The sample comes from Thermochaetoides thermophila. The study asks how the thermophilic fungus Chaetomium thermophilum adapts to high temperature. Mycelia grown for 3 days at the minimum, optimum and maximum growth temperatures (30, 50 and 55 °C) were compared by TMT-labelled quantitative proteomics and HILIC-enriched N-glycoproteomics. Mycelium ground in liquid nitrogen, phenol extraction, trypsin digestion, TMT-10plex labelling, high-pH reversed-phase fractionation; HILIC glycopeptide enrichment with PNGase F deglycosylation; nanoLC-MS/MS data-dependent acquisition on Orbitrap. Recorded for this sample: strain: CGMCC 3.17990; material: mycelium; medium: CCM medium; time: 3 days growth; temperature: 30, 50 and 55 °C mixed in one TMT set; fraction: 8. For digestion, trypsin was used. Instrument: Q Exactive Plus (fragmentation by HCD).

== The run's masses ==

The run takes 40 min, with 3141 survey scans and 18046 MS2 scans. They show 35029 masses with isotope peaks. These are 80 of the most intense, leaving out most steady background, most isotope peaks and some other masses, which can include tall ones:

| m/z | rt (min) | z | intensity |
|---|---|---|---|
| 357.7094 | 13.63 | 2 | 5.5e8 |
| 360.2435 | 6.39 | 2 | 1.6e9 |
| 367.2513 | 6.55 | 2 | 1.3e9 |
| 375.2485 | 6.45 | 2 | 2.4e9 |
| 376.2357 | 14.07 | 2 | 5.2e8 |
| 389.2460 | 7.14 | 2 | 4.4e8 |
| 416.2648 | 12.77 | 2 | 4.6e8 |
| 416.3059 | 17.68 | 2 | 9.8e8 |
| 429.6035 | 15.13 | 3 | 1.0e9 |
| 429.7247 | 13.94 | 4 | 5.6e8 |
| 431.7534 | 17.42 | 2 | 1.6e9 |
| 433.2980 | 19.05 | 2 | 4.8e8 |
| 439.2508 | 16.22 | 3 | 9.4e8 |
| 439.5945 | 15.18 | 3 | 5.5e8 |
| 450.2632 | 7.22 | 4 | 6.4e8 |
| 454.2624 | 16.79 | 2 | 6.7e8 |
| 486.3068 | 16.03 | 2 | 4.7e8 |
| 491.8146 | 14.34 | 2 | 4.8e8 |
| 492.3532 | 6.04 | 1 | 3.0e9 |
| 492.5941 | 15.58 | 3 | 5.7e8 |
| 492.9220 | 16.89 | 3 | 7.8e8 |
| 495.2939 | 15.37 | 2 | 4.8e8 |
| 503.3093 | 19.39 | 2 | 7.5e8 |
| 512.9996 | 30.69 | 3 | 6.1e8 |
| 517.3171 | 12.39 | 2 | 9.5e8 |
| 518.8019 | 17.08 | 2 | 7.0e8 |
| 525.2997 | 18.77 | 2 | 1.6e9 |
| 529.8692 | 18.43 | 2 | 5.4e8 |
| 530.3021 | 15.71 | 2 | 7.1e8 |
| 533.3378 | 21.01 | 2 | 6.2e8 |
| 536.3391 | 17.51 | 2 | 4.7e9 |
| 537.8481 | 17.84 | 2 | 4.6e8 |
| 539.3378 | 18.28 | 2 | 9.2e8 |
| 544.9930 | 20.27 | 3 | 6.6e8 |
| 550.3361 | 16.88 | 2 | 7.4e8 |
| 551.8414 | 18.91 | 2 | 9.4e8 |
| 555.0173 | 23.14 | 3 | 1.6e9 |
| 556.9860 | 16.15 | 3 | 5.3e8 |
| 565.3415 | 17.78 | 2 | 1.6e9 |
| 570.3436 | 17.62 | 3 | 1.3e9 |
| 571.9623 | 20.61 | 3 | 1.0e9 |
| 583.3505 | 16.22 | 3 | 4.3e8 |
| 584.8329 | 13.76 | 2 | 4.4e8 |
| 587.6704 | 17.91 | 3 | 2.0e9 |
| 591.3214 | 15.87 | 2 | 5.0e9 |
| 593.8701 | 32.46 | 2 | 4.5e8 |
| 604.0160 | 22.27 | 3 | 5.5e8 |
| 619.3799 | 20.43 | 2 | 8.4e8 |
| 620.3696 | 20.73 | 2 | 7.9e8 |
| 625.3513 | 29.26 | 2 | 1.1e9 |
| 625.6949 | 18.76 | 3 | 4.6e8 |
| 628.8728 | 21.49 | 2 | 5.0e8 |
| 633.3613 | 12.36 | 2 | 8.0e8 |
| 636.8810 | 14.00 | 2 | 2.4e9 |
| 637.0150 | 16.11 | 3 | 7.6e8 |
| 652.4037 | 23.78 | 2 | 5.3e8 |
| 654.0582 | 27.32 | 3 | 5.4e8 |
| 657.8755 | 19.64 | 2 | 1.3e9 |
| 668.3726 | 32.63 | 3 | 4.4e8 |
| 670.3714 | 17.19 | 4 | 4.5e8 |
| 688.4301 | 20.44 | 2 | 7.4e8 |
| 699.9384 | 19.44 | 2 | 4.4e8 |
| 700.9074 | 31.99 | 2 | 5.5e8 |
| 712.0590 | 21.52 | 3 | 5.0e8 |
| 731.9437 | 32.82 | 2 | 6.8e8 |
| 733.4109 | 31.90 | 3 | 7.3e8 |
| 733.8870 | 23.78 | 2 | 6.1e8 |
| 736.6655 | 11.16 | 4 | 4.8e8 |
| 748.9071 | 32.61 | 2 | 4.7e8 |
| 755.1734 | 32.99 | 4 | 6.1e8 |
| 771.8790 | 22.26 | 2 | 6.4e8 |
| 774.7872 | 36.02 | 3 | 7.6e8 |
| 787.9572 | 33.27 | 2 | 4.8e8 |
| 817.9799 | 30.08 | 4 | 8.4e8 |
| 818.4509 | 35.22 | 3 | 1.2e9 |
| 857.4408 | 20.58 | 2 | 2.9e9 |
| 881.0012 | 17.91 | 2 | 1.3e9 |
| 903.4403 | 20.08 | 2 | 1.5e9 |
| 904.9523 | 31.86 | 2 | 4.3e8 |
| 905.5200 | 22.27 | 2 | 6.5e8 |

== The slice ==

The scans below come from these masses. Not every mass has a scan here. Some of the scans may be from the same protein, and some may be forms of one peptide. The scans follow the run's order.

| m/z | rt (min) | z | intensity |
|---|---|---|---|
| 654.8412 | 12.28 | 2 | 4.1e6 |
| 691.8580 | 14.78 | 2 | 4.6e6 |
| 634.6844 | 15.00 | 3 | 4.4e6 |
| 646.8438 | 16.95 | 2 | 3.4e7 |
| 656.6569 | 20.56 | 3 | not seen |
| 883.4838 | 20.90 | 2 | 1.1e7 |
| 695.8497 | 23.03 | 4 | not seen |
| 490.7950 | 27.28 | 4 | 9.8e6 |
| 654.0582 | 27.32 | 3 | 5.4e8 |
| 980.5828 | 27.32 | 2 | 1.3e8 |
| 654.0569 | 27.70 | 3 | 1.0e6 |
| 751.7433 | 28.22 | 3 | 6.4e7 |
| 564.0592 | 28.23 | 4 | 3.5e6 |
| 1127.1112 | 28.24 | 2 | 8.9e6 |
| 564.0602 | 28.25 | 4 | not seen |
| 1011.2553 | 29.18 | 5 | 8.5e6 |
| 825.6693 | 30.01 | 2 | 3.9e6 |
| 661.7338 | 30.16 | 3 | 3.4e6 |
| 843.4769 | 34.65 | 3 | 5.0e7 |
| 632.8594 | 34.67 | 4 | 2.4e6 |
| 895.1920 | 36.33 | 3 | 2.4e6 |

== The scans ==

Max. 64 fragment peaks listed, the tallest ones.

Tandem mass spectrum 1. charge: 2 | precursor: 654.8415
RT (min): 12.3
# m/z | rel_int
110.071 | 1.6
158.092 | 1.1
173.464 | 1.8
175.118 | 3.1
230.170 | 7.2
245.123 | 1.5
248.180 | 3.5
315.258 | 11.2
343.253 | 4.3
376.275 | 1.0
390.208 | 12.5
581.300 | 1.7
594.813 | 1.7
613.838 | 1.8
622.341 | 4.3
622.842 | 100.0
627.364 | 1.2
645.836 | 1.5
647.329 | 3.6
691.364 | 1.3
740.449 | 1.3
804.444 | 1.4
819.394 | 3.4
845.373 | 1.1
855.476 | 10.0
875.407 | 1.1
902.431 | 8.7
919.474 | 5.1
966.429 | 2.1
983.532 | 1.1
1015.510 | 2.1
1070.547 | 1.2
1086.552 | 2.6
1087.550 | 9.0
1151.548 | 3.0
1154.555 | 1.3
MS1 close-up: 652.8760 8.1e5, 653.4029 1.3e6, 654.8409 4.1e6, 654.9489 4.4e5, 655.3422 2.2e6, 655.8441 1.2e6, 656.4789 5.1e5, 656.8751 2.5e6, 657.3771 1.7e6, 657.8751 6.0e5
Likeliest peptide: (+229.16)-IM(+15.99)GGSLDQSR
Posterior probability: 99%
Fragment annotation: 175.118 is y1; 390.208 is y3; 819.394 is y8; 966.429 is y9; 343.253 is b1; 691.364 is b5; 804.444 is b6; 919.474 is b7; 158.092 is y1-17; 245.123 is y2-17; 902.431 is y9-64; 627.364 is b5-64; 740.449 is b6-64; 855.476 is b7-64; 983.532 is b8-64; 315.258 is a1; 622.842 is parent-64^2; 645.836 is parent-18^2; 230.170 is tag ion

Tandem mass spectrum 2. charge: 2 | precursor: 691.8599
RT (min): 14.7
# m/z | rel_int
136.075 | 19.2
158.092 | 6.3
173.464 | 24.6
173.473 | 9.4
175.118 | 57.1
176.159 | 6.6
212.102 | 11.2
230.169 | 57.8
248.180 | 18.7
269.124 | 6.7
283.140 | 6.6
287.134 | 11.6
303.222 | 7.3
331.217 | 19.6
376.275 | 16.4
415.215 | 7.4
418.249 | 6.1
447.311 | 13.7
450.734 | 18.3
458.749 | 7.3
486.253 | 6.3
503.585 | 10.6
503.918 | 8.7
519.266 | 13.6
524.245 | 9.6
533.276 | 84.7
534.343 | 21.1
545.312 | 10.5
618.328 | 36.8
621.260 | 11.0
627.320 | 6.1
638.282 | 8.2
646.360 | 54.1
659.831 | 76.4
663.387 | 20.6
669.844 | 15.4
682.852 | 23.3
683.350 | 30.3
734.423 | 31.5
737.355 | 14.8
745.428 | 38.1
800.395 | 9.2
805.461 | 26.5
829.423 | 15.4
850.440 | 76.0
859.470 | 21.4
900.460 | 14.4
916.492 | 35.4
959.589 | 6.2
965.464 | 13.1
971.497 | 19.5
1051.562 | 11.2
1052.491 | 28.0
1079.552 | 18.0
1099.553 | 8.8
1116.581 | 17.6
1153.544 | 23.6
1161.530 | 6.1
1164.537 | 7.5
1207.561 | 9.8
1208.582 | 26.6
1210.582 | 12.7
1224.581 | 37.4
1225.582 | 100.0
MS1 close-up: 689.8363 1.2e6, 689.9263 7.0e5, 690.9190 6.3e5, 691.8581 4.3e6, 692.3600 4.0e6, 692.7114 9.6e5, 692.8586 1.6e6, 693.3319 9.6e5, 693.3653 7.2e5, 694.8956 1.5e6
Likeliest peptide: (+229.16)-TSDIVNGYER
Posterior probability: 99%
Fragment annotation: 175.118 is y1; 524.245 is y4; 638.282 is y5; 737.355 is y6; 850.440 is y7; 965.464 is y8; 1052.491 is y9; 331.217 is b1; 418.249 is b2; 533.276 is b3; 646.360 is b4; 745.428 is b5; 859.470 is b6; 916.492 is b7; 1079.552 is b8; 158.092 is y1-17; 287.134 is y2-17; 621.260 is y5-17; 303.222 is a1; 1051.562 is a8; 682.852 is parent-18^2; 683.350 is parent-17^2; 415.215 is internal SDIV; 136.075 is immonium Y; 230.169 is tag ion

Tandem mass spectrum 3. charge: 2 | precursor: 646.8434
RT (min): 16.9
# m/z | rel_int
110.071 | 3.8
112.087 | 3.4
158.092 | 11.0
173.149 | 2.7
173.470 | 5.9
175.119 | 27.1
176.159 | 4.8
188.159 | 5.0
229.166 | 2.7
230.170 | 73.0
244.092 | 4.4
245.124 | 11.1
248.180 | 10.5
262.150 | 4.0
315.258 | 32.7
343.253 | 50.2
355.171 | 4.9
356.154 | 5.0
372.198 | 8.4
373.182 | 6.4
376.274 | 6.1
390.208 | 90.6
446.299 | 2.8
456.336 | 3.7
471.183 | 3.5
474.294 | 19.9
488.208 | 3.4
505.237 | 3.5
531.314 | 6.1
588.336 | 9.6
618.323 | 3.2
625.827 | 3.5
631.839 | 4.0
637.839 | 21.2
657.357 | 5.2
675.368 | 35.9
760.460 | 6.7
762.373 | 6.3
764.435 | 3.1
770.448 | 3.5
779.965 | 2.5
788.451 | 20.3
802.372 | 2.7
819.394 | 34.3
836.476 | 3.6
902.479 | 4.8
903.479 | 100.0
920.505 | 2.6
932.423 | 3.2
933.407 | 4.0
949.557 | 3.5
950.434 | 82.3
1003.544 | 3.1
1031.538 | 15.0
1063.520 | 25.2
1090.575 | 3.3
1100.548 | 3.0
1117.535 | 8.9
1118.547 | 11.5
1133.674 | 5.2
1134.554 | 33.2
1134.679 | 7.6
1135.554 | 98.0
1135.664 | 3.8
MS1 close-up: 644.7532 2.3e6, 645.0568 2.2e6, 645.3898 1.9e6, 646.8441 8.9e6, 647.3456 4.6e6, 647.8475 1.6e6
Relative to scan 1, the neutral mass is about 16.00 Da lighter. Shared peaks include that scan's b1, y1, y3 and y8. Shifted by that mass: scan 1's b5 to 675.368, b6 to 788.451, b7 to 903.479, y9 to 950.434.
Likeliest peptide: (+229.16)-IMGGSLDQSR
Posterior probability: 99%
Fragment annotation: 175.119 is y1; 262.150 is y2; 390.208 is y3; 505.237 is y4; 618.323 is y5; 762.373 is y7; 819.394 is y8; 950.434 is y9; 343.253 is b1; 474.294 is b2; 531.314 is b3; 588.336 is b4; 675.368 is b5; 788.451 is b6; 903.479 is b7; 1031.538 is b8; 158.092 is y1-17; 245.124 is y2-17; 372.198 is y3-18; 373.182 is y3-17; 488.208 is y4-17; 802.372 is y8-17; 932.423 is y9-18; 933.407 is y9-17; 657.357 is b5-18; 770.448 is b6-18; 1100.548 is b9-18; 315.258 is a1; 446.299 is a2; 760.460 is a6; 1003.544 is a8; 637.839 is parent-18^2; 244.092 is internal DQ; 112.087 is immonium R-17; 230.170 is tag ion

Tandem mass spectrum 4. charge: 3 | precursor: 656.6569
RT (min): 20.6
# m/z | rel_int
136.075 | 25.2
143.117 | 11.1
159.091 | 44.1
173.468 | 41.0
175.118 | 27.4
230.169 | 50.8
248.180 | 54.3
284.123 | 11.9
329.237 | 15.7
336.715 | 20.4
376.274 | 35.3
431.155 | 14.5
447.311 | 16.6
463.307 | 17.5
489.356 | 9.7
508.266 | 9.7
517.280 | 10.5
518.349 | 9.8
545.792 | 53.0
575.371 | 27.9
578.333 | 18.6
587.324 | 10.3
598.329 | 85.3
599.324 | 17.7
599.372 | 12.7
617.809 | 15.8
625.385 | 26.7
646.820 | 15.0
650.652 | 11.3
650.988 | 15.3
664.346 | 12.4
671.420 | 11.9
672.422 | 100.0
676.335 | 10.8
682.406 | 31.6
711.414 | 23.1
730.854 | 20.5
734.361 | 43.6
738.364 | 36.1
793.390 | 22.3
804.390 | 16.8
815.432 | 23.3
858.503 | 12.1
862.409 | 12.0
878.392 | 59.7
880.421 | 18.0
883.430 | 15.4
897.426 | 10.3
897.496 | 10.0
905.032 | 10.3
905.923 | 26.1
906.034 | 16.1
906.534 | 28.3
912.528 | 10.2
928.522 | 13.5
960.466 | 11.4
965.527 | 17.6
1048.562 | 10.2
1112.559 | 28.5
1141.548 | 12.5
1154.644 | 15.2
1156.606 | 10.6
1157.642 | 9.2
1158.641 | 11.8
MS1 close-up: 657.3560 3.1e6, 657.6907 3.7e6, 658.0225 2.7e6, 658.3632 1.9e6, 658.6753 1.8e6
Likeliest peptide: (+229.16)-TESESDLSRPEFWR
Posterior probability: 90%
Fragment annotation: 175.118 is y1; 508.266 is y3; 734.361 is y5; 545.792 is y8^2; 646.820 is y10^2; 676.335 is b4; 878.392 is b6; 617.809 is b9^2; 730.854 is b11^2; 804.390 is b12^2; 897.426 is b13^2; 960.466 is y7-17; 650.652 is parent-18^3; 650.988 is parent-17^3; 159.091 is immonium W; 230.169 is tag ion

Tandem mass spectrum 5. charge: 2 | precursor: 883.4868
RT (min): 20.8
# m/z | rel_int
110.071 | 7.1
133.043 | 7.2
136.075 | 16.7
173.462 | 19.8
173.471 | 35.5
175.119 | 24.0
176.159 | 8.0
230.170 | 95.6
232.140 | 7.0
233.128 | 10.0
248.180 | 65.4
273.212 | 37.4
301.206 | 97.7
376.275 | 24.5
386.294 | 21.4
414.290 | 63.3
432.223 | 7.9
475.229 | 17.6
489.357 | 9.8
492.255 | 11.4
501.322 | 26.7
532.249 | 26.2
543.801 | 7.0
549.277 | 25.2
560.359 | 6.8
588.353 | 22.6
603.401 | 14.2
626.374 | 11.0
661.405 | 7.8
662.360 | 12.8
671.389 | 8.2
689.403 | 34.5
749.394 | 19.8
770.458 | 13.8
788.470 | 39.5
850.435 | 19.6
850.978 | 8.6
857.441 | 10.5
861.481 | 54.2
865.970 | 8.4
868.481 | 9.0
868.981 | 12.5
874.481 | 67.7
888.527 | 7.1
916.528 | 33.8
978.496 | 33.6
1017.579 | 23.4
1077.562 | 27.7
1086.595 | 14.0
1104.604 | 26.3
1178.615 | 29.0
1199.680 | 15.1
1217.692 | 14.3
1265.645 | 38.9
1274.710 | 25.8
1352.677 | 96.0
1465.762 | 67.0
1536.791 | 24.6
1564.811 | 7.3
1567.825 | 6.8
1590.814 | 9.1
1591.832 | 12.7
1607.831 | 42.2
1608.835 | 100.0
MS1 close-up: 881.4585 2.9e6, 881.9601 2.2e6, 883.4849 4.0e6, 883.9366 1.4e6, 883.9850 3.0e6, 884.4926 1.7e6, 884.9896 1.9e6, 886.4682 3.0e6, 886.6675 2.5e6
Likeliest peptide: (+229.16)-AISSTVQTSLGPYGR
Posterior probability: 99%
Fragment annotation: 175.119 is y1; 232.140 is y2; 492.255 is y4; 549.277 is y5; 662.360 is y6; 749.394 is y7; 850.435 is y8; 978.496 is y9; 1077.562 is y10; 1178.615 is y11; 1265.645 is y12; 1352.677 is y13; 1465.762 is y14; 301.206 is b1; 414.290 is b2; 501.322 is b3; 588.353 is b4; 689.403 is b5; 788.470 is b6; 916.528 is b7; 1017.579 is b8; 1104.604 is b9; 1217.692 is b10; 1274.710 is b11; 475.229 is y4-17; 532.249 is y5-17; 671.389 is b5-18; 770.458 is b6-18; 1086.595 is b9-18; 1199.680 is b10-18; 273.212 is a1; 386.294 is a2; 560.359 is a4; 661.405 is a5; 888.527 is a7; 874.481 is parent-18^2; 136.075 is immonium Y; 230.170 is tag ion

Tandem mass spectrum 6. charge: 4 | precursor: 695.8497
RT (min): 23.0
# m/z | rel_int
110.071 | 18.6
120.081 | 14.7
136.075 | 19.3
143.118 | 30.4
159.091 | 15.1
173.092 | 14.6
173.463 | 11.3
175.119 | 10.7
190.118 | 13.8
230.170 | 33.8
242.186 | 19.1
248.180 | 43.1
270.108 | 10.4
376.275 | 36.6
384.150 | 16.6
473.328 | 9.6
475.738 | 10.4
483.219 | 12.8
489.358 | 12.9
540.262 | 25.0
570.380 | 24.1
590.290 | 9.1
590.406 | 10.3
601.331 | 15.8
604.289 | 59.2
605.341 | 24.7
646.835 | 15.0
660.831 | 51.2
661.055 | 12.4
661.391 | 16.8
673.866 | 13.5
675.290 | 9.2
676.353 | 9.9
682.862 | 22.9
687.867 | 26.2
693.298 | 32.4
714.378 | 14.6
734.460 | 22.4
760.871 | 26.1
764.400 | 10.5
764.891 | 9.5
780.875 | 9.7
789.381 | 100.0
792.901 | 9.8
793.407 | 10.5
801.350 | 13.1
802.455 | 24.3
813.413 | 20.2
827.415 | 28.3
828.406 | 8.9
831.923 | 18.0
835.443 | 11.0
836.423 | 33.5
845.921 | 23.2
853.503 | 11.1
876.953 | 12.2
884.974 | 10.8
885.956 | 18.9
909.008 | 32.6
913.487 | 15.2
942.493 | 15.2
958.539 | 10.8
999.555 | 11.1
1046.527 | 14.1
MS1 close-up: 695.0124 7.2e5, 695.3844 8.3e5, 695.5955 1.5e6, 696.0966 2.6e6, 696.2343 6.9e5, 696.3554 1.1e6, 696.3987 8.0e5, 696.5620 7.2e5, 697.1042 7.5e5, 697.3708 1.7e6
Likeliest peptide: no confident match

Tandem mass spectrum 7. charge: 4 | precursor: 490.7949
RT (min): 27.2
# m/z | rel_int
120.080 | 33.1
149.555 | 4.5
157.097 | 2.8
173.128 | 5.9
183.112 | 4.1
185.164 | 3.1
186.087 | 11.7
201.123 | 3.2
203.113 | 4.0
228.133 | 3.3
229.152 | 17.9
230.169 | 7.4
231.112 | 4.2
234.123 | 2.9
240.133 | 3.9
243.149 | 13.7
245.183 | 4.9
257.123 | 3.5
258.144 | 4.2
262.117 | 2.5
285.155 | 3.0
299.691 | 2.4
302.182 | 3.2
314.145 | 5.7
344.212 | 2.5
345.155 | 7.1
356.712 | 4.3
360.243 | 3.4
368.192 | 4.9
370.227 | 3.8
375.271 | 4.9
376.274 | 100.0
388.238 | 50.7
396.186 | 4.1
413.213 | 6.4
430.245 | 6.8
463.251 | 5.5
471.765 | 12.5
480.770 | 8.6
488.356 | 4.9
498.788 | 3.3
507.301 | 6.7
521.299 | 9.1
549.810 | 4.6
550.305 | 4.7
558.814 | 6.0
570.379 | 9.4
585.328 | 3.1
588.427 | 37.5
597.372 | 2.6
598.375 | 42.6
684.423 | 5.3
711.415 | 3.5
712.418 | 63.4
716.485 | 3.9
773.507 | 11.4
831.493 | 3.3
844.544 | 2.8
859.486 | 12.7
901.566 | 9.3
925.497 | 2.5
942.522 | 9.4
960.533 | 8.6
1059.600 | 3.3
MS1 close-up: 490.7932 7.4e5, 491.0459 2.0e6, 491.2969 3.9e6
Likeliest peptide: (+229.16)-GTPLNFTVGAGQVIK(+229.16)
Posterior probability: 99%
Fragment annotation: 376.274 is y1; 245.183 is y2^2; 588.427 is y3; 716.485 is y4; 773.507 is y5; 844.544 is y6; 901.566 is y7; 388.238 is b2; 598.375 is b4; 712.418 is b5; 859.486 is b6; 960.533 is b7; 1059.600 is b8; 370.227 is b2-18; 942.522 is b7-18; 360.243 is a2; 570.379 is a4; 684.423 is a5; 831.493 is a6; 157.097 is internal VG; 173.128 is internal TV-28; 183.112 is internal TV-18; 186.087 is internal GQ; 201.123 is internal TV; 228.133 is internal LN; 234.123 is internal NF-28; 240.133 is internal TVG-18; 257.123 is internal AGQ; 258.144 is internal TVG; 262.117 is internal NF; 285.155 is internal GQV; 314.145 is internal GAGQ; 120.080 is immonium F; 230.169 is tag ion

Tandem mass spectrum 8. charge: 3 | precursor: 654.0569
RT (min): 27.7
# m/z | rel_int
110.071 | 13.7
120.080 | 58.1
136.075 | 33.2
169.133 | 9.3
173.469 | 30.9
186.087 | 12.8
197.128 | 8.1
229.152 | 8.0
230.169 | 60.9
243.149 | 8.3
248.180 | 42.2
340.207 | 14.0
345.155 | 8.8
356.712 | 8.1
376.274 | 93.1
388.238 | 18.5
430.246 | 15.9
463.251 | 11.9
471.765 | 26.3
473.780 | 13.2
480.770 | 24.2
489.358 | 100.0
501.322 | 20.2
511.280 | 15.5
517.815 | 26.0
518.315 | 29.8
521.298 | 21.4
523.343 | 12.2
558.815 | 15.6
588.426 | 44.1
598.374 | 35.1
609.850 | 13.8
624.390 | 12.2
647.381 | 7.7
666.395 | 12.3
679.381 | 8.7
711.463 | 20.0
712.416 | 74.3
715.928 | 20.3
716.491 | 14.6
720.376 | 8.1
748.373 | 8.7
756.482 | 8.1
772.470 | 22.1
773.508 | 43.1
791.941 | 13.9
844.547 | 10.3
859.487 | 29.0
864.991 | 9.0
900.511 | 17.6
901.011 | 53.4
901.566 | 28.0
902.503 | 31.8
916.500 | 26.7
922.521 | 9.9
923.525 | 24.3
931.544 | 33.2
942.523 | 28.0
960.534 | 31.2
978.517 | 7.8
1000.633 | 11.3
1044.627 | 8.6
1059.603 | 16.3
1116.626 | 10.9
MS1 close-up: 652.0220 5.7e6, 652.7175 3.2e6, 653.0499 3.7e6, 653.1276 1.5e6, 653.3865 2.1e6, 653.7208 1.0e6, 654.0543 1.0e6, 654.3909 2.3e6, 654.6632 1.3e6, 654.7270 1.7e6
The same neutral mass as scan 7, in a different charge state and at about the same time. Shared peaks include that scan's b7, b8, y1, y3, y4, y5, y6 and y7.
Likeliest peptide: (+229.16)-GTPLNFTVGAGQVIK(+229.16)
Posterior probability: 99%
Fragment annotation: 376.274 is y1; 489.358 is y2; 588.426 is y3; 716.491 is y4; 773.508 is y5; 844.547 is y6; 901.566 is y7; 1000.633 is y8; 388.238 is b2; 598.374 is b4; 712.416 is b5; 859.487 is b6; 960.534 is b7; 1059.603 is b8; 1116.626 is b9; 756.482 is y5-17; 942.523 is b7-18; 186.087 is internal GQ; 120.080 is immonium F; 230.169 is tag ion

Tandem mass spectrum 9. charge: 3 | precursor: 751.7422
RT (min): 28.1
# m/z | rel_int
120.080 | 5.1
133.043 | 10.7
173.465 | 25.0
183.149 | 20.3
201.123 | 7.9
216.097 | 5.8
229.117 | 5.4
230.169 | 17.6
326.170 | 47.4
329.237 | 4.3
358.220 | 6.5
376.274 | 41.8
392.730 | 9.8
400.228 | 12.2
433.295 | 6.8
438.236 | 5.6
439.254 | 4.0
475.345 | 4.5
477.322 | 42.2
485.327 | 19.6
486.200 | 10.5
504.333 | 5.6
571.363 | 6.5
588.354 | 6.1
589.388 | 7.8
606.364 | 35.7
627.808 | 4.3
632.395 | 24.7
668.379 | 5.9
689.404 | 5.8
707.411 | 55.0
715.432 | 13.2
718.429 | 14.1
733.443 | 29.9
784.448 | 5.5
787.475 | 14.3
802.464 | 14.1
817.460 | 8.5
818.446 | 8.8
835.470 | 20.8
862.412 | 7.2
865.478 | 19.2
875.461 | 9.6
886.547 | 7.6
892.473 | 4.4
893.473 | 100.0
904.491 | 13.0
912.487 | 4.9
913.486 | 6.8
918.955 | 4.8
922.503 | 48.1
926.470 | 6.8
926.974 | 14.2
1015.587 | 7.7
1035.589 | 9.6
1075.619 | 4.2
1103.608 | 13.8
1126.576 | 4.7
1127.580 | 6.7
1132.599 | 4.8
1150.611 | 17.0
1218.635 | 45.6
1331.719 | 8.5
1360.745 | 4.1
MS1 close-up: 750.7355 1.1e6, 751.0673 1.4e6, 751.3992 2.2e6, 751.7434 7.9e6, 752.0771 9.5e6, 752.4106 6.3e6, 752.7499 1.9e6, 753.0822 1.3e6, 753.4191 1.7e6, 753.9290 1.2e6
Likeliest peptide: (+229.16)-VGVFTC(+57.02)PIDISQTETK(+229.16)
Posterior probability: 99%
Fragment annotation: 376.274 is y1; 477.322 is y2; 606.364 is y3; 707.411 is y4; 835.470 is y5; 922.503 is y6; 1035.589 is y7; 1150.611 is y8; 1360.745 is y10; 329.237 is b1; 485.327 is b3; 632.395 is b4; 733.443 is b5; 893.473 is b6; 1103.608 is b8; 1218.635 is b9; 1331.719 is b10; 588.354 is y3-18; 689.404 is y4-18; 817.460 is y5-18; 818.446 is y5-17; 904.491 is y6-18; 1132.599 is y8-18; 715.432 is b5-18; 875.461 is b6-18; 865.478 is a6; 1075.619 is a8; 201.123 is internal IS; 216.097 is internal SQ; 229.117 is internal ID; 326.170 is internal PID; 439.254 is internal PIDI; 486.200 is internal C(+57.02)PID; 120.080 is immonium F; 133.043 is immonium C(cam); 230.169 is tag ion
Further peaks fit a co-eluting peptide: (+229.16)-IDLPDEVDLNTQYEK(+229.16) (3+, m/z 750.73): 571.363 is b3; 668.379 is y3; 912.487 is b6; 1126.576 is b8

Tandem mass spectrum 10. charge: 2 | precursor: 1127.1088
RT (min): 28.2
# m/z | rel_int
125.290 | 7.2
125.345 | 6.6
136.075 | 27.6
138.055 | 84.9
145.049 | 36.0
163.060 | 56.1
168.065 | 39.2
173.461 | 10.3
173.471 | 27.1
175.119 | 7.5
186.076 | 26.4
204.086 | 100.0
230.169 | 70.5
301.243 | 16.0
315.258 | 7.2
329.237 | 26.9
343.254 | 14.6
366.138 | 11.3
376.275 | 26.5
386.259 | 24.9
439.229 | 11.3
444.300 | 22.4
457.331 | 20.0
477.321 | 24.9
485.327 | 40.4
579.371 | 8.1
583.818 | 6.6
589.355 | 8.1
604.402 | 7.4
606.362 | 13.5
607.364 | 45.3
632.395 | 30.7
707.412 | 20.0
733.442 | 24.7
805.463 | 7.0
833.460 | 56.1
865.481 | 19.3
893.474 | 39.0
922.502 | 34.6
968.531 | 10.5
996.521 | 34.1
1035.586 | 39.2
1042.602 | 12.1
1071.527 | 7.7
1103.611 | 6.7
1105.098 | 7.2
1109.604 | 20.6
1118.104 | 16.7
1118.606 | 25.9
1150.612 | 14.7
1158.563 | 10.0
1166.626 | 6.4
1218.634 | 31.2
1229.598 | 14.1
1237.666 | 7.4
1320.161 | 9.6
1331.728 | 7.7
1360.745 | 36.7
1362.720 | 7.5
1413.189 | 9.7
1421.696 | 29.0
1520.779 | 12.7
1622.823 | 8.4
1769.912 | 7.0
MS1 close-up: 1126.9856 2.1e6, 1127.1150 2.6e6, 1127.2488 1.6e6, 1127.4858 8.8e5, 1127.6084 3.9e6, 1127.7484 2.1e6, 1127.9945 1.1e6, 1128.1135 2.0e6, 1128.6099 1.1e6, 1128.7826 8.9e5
The same neutral mass as scan 9, in a different charge state and at about the same time. The peaks in common include scan 9's y1, y2, y3, y4, y6, y7, y8 and y10.
Likeliest peptide: (+229.16)-VGVFTC(+57.02)PIDISQTETK(+229.16)
Posterior probability: 99%
Fragment annotation: 376.275 is y1; 477.321 is y2; 606.362 is y3; 707.412 is y4; 922.502 is y6; 1035.586 is y7; 1150.612 is y8; 1360.745 is y10; 1520.779 is y11; 329.237 is b1; 386.259 is b2; 485.327 is b3; 632.395 is b4; 733.442 is b5; 893.474 is b6; 1103.611 is b8; 1218.634 is b9; 1331.728 is b10; 301.243 is a1; 457.331 is a3; 604.402 is a4; 865.481 is a6; 1118.104 is parent-18^2; 1118.606 is parent-17^2; 230.169 is tag ion

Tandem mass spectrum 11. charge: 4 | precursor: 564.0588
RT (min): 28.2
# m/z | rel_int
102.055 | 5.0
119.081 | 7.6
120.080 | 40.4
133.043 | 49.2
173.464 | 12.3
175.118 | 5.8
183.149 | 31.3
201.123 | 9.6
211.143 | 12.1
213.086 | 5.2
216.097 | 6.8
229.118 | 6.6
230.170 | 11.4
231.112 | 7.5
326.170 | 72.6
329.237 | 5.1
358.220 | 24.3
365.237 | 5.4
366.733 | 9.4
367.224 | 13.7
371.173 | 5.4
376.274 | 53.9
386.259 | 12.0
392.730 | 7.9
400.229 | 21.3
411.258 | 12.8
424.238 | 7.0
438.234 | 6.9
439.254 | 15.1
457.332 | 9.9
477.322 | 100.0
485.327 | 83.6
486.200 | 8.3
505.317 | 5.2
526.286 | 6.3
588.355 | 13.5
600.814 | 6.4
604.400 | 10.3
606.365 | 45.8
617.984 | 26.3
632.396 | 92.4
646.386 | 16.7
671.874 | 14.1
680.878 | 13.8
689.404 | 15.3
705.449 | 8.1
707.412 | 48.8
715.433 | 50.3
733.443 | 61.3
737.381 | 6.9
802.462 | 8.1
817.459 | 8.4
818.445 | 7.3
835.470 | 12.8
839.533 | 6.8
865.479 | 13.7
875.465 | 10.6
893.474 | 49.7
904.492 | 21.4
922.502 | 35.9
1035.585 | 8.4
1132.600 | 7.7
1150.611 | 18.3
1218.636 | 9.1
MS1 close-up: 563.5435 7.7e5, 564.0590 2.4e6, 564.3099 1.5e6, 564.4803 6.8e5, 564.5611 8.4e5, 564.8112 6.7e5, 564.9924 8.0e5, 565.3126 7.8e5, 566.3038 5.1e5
The same neutral mass as scan 9, at another charge and at about the same time. The peaks in common include that scan's y1, y2, y3, y4, y5, y6, y7 and y8.
Likeliest peptide: (+229.16)-VGVFTC(+57.02)PIDISQTETK(+229.16)
Posterior probability: 99%
Fragment annotation: 376.274 is y1; 477.322 is y2; 606.365 is y3; 707.412 is y4; 835.470 is y5; 922.502 is y6; 1035.585 is y7; 1150.611 is y8; 680.878 is y10^2; 329.237 is b1; 386.259 is b2; 485.327 is b3; 632.396 is b4; 733.443 is b5; 893.474 is b6; 1218.636 is b9; 588.355 is y3-18; 689.404 is y4-18; 817.459 is y5-18; 818.445 is y5-17; 904.492 is y6-18; 1132.600 is y8-18; 671.874 is y10-18^2; 715.433 is b5-18; 875.465 is b6-18; 457.332 is a3; 604.400 is a4; 705.449 is a5; 865.479 is a6; 183.149 is internal PI-28; 201.123 is internal IS; 211.143 is internal PI; 216.097 is internal SQ; 229.118 is internal ID; 326.170 is internal PID; 371.173 is internal C(+57.02)PI; 439.254 is internal PIDI; 486.200 is internal C(+57.02)PID; 526.286 is internal PIDIS; 102.055 is immonium E; 120.080 is immonium F; 133.043 is immonium C(cam); 230.170 is tag ion

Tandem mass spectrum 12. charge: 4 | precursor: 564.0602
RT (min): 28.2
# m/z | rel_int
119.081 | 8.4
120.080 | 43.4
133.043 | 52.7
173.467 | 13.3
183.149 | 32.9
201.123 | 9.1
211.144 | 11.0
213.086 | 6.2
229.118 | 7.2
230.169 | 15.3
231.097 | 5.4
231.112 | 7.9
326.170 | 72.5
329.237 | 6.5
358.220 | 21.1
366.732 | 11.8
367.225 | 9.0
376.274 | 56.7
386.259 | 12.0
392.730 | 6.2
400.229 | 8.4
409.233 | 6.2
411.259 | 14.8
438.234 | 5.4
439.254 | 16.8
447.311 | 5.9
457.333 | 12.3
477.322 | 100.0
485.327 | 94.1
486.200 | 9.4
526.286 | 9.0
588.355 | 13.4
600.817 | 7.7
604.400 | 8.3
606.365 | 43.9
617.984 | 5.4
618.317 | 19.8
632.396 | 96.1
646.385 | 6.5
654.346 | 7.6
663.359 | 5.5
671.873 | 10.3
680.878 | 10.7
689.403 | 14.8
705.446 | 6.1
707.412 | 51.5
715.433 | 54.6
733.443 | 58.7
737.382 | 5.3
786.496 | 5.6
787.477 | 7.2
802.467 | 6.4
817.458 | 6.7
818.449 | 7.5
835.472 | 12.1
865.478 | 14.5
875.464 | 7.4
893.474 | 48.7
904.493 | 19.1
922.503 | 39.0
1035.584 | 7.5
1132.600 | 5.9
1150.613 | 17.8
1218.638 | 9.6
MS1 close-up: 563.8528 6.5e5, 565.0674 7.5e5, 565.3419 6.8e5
Same precursor as scan 11 and at about the same time. Recurring here: scan 11's y2, y3, y4, y5, y6, y7, y8 and y10^2.
Likeliest peptide: (+229.16)-VGVFTC(+57.02)PIDISQTETK(+229.16)
Posterior probability: 99%
Fragment annotation: 376.274 is y1; 477.322 is y2; 606.365 is y3; 707.412 is y4; 835.472 is y5; 922.503 is y6; 1035.584 is y7; 1150.613 is y8; 680.878 is y10^2; 329.237 is b1; 386.259 is b2; 485.327 is b3; 632.396 is b4; 733.443 is b5; 893.474 is b6; 1218.638 is b9; 588.355 is y3-18; 689.403 is y4-18; 817.458 is y5-18; 818.449 is y5-17; 409.233 is y5-18^2; 904.493 is y6-18; 1132.600 is y8-18; 671.873 is y10-18^2; 715.433 is b5-18; 875.464 is b6-18; 457.333 is a3; 604.400 is a4; 705.446 is a5; 865.478 is a6; 183.149 is internal PI-28; 201.123 is internal IS; 211.144 is internal PI; 213.086 is internal TE-18; 229.118 is internal ID; 231.097 is internal TE; 326.170 is internal PID; 439.254 is internal PIDI; 486.200 is internal C(+57.02)PID; 526.286 is internal PIDIS; 654.346 is internal PIDISQ; 120.080 is immonium F; 133.043 is immonium C(cam); 230.169 is tag ion

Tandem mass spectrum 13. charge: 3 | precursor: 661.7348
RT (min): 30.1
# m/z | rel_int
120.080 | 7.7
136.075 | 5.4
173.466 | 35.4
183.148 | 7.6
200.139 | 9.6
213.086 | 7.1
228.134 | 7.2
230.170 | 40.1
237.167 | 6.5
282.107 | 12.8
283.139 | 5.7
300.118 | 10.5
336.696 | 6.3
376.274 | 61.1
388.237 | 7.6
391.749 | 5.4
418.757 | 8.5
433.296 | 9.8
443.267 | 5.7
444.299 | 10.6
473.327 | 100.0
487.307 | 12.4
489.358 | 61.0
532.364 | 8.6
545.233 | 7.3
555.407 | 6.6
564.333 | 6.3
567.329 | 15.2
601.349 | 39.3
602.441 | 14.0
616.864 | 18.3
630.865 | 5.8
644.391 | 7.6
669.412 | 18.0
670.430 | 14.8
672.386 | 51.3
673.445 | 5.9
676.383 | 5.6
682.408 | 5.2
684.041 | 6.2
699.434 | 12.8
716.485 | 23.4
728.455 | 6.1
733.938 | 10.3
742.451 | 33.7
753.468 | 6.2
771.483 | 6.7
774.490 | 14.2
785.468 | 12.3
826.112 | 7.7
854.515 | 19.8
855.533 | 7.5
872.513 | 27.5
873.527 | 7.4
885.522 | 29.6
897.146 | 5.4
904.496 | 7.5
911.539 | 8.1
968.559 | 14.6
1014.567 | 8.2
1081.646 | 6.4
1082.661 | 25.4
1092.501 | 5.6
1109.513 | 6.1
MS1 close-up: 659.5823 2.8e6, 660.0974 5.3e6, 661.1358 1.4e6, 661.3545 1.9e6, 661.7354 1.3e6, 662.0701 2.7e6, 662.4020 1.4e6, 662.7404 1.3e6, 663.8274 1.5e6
Likeliest peptide: (+229.16)-TIPQLEGLQIE(+57.02)VK(+229.16)
Posterior probability: 45%
Fragment annotation: 376.274 is y1; 774.490 is y4; 601.349 is y8^2; 444.299 is b2; 669.412 is b4; 911.539 is b6; 968.559 is b7; 1081.646 is b8; 885.522 is y5-17; 443.267 is y5-17^2; 230.170 is tag ion

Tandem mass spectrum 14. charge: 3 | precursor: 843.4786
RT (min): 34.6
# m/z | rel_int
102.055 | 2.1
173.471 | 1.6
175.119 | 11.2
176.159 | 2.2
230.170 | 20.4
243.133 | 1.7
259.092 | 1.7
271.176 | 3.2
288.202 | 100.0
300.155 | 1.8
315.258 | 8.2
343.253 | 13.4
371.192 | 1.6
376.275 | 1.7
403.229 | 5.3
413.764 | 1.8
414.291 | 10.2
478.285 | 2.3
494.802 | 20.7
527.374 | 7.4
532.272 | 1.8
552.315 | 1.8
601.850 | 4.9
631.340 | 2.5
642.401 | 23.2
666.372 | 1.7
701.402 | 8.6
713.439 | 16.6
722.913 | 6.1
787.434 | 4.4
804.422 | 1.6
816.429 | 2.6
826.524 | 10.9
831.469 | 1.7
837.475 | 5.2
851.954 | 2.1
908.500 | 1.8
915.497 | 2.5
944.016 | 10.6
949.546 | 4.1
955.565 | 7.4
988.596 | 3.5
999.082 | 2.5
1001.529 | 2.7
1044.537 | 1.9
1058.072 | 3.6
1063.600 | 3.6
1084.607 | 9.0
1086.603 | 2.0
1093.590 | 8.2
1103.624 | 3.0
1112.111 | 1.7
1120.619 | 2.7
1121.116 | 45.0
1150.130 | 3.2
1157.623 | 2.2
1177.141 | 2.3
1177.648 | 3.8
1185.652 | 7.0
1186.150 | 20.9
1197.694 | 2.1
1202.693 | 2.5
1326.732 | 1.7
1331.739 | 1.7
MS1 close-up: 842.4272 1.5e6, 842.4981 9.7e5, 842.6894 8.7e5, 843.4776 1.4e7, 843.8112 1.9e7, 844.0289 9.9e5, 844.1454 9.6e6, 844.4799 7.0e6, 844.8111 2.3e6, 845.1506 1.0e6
Likeliest peptide: (+229.16)-IALDALEELEVDK(+229.16)VEDLR
Posterior probability: 99%
Fragment annotation: 175.119 is y1; 288.202 is y2; 403.229 is y3; 532.272 is y4; 631.340 is y5; 988.596 is y6; 494.802 is y6^2; 1103.624 is y7; 552.315 is y7^2; 1202.693 is y8; 601.850 is y8^2; 1331.739 is y9; 666.372 is y9^2; 722.913 is y10^2; 787.434 is y11^2; 851.954 is y12^2; 908.500 is y13^2; 944.016 is y14^2; 1001.529 is y15^2; 1058.072 is y16^2; 1093.590 is y17^2; 343.253 is b1; 414.291 is b2; 527.374 is b3; 642.401 is b4; 713.439 is b5; 826.524 is b6; 955.565 is b7; 1084.607 is b8; 1197.694 is b9; 1326.732 is b10; 949.546 is b13^2; 999.082 is b14^2; 1063.600 is b15^2; 1121.116 is b16^2; 1177.648 is b17^2; 271.176 is y2-17; 1086.603 is y7-17; 1112.111 is b16-18^2; 315.258 is a1; 837.475 is parent-18^3; 243.133 is internal LE; 259.092 is internal EE; 300.155 is internal ALD; 371.192 is internal ALDA; 701.402 is internal EVDK(+229.16); 102.055 is immonium E; 230.170 is tag ion

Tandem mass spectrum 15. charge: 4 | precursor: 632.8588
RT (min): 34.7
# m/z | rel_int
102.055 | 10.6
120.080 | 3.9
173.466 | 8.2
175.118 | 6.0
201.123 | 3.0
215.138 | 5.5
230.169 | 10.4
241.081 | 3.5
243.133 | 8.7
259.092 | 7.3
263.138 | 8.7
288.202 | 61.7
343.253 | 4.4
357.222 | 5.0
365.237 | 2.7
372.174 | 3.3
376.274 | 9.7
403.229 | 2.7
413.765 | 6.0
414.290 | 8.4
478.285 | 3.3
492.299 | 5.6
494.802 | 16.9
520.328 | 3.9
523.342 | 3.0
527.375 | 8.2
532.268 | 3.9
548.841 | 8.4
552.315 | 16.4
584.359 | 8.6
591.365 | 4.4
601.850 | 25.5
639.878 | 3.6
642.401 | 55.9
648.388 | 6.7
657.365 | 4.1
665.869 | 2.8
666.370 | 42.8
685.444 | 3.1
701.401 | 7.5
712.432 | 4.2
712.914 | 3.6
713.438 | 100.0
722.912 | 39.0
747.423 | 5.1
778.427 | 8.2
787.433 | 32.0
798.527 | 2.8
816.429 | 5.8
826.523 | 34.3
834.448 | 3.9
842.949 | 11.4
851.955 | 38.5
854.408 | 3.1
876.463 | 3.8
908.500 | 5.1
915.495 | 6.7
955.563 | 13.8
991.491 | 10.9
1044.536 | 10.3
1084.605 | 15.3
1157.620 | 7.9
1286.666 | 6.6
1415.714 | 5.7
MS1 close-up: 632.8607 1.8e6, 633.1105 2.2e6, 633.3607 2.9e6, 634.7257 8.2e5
Same neutral mass as scan 14, in a different charge state and at about the same time. Recurring here: that scan's y6^2, y7^2, y8^2, y9^2, y10^2, y11^2, y12^2 and y13^2.
Likeliest peptide: (+229.16)-IALDALEELEVDK(+229.16)VEDLR
Posterior probability: 99%
Fragment annotation: 175.118 is y1; 288.202 is y2; 403.229 is y3; 532.268 is y4; 494.802 is y6^2; 552.315 is y7^2; 601.850 is y8^2; 666.370 is y9^2; 722.912 is y10^2; 787.433 is y11^2; 851.955 is y12^2; 908.500 is y13^2; 343.253 is b1; 414.290 is b2; 527.375 is b3; 642.401 is b4; 713.438 is b5; 826.523 is b6; 955.563 is b7; 1084.605 is b8; 657.365 is y9-18^2; 778.427 is y11-18^2; 842.949 is y12-18^2; 685.444 is a5; 798.527 is a6; 215.138 is internal LE-28; 241.081 is internal EE-18; 243.133 is internal LE; 259.092 is internal EE; 372.174 is internal LEE; 701.401 is internal EVDK(+229.16); 102.055 is immonium E; 230.169 is tag ion

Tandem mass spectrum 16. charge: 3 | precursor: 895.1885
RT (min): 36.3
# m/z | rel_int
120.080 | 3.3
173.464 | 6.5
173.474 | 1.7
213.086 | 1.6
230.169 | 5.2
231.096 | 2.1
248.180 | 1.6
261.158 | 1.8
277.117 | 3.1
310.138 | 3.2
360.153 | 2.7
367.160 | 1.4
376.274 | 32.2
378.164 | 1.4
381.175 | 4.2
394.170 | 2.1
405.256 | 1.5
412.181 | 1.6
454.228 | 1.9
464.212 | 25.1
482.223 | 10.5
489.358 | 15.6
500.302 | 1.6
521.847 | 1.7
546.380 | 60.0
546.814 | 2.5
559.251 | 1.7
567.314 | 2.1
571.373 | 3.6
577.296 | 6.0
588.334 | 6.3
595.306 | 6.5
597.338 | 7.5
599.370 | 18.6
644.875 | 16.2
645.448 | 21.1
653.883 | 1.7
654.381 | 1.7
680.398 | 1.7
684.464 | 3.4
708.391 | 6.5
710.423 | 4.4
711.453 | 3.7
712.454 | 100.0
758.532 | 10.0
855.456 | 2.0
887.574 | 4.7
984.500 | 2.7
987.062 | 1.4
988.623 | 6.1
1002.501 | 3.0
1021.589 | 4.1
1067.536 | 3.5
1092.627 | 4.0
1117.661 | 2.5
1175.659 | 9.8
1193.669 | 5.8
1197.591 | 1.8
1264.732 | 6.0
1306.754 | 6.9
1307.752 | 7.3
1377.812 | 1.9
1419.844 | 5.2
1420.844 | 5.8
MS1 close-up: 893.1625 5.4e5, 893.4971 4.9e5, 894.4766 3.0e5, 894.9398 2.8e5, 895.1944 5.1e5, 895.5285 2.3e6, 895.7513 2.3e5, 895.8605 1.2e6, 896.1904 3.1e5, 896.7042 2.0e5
Likeliest peptide: (+229.16)-GVGGVIPPN(+0.98)ATLIFETELVGIK(+229.16)
Posterior probability: 95%
Fragment annotation: 376.274 is y1; 489.358 is y2; 546.380 is y3; 645.448 is y4; 758.532 is y5; 887.574 is y6; 988.623 is y7; 1117.661 is y8; 1264.732 is y9; 1377.812 is y10; 500.302 is b4; 599.370 is b5; 712.454 is b6; 1021.589 is b9; 1092.627 is b10; 1193.669 is b11; 1306.754 is b12; 1419.844 is b13; 1175.659 is b11-18; 571.373 is a5; 684.464 is a6; 213.086 is internal PN(+0.98); 231.096 is internal ET; 261.158 is internal IF; 277.117 is internal FE; 310.138 is internal PPN(+0.98); 360.153 is internal FET-18; 378.164 is internal FET; 381.175 is internal PPN(+0.98)A; 482.223 is internal PPN(+0.98)AT; 595.306 is internal PPN(+0.98)ATL; 120.080 is immonium F; 230.169 is tag ion; 1307.752 is b12 iso1; 1420.844 is b13 iso1

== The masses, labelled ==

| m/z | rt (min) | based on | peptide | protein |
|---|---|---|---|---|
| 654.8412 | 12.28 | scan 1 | (+229.16)-IM(+15.99)GGSLDQSR | T-complex protein 1 subunit theta-like protein (G0S6B5) |
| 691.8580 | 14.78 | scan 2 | (+229.16)-TSDIVNGYER | T-complex protein 1 subunit theta-like protein (G0S6B5) |
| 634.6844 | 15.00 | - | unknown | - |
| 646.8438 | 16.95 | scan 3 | (+229.16)-IMGGSLDQSR | T-complex protein 1 subunit theta-like protein (G0S6B5) |
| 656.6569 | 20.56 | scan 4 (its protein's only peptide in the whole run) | (+229.16)-TESESDLSRPEFWR | Mannosyltransferase (G0SDY6) (rests on one peptide) |
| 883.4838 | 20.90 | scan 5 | (+229.16)-AISSTVQTSLGPYGR | T-complex protein 1 subunit theta-like protein (G0S6B5) |
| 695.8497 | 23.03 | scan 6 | unknown | - |
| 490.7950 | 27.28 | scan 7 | (+229.16)-GTPLNFTVGAGQVIK(+229.16) | peptidylprolyl isomerase (G0SH14) |
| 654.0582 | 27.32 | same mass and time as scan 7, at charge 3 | (+229.16)-GTPLNFTVGAGQVIK(+229.16) | peptidylprolyl isomerase (G0SH14) |
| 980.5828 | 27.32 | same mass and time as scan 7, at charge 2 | (+229.16)-GTPLNFTVGAGQVIK(+229.16) | peptidylprolyl isomerase (G0SH14) |
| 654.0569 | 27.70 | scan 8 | (+229.16)-GTPLNFTVGAGQVIK(+229.16) | peptidylprolyl isomerase (G0SH14) |
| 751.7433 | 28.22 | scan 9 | (+229.16)-VGVFTC(+57.02)PIDISQTETK(+229.16) | T-complex protein 1 subunit theta-like protein (G0S6B5) |
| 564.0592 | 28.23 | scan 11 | (+229.16)-VGVFTC(+57.02)PIDISQTETK(+229.16) | T-complex protein 1 subunit theta-like protein (G0S6B5) |
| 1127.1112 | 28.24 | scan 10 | (+229.16)-VGVFTC(+57.02)PIDISQTETK(+229.16) | T-complex protein 1 subunit theta-like protein (G0S6B5) |
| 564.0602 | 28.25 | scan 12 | (+229.16)-VGVFTC(+57.02)PIDISQTETK(+229.16) | T-complex protein 1 subunit theta-like protein (G0S6B5) |
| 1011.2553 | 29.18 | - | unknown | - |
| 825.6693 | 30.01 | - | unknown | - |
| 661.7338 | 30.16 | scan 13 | (+229.16)-TIPQLEGLQIE(+57.02)VK(+229.16) (only a guess) | peptidylprolyl isomerase (G0SH14), if the peptide is right |
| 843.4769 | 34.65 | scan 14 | (+229.16)-IALDALEELEVDK(+229.16)VEDLR | T-complex protein 1 subunit theta-like protein (G0S6B5) |
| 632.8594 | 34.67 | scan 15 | (+229.16)-IALDALEELEVDK(+229.16)VEDLR | T-complex protein 1 subunit theta-like protein (G0S6B5) |
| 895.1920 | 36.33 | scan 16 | (+229.16)-GVGGVIPPN(+0.98)ATLIFETELVGIK(+229.16) | peptidylprolyl isomerase (G0SH14) |

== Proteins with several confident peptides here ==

- Scans 1, 2, 3, 5, 9, 10, 11, 12, 14 and 15: 5 peptides of T-complex protein 1 subunit theta-like protein (CTHT_0026160, G0S6B5, Chaetomium thermophilum). These scans cover residues 37-51, 124-133, 137-154, 207-216 and 239-254 of its 547 residues.
- Scans 7, 8 and 16: 2 peptides of peptidylprolyl isomerase (CTHT_0068320, G0SH14, Chaetomium thermophilum). These scans cover residues 50-64 and 93-114 of its 120 residues. Scan 13 may belong here too.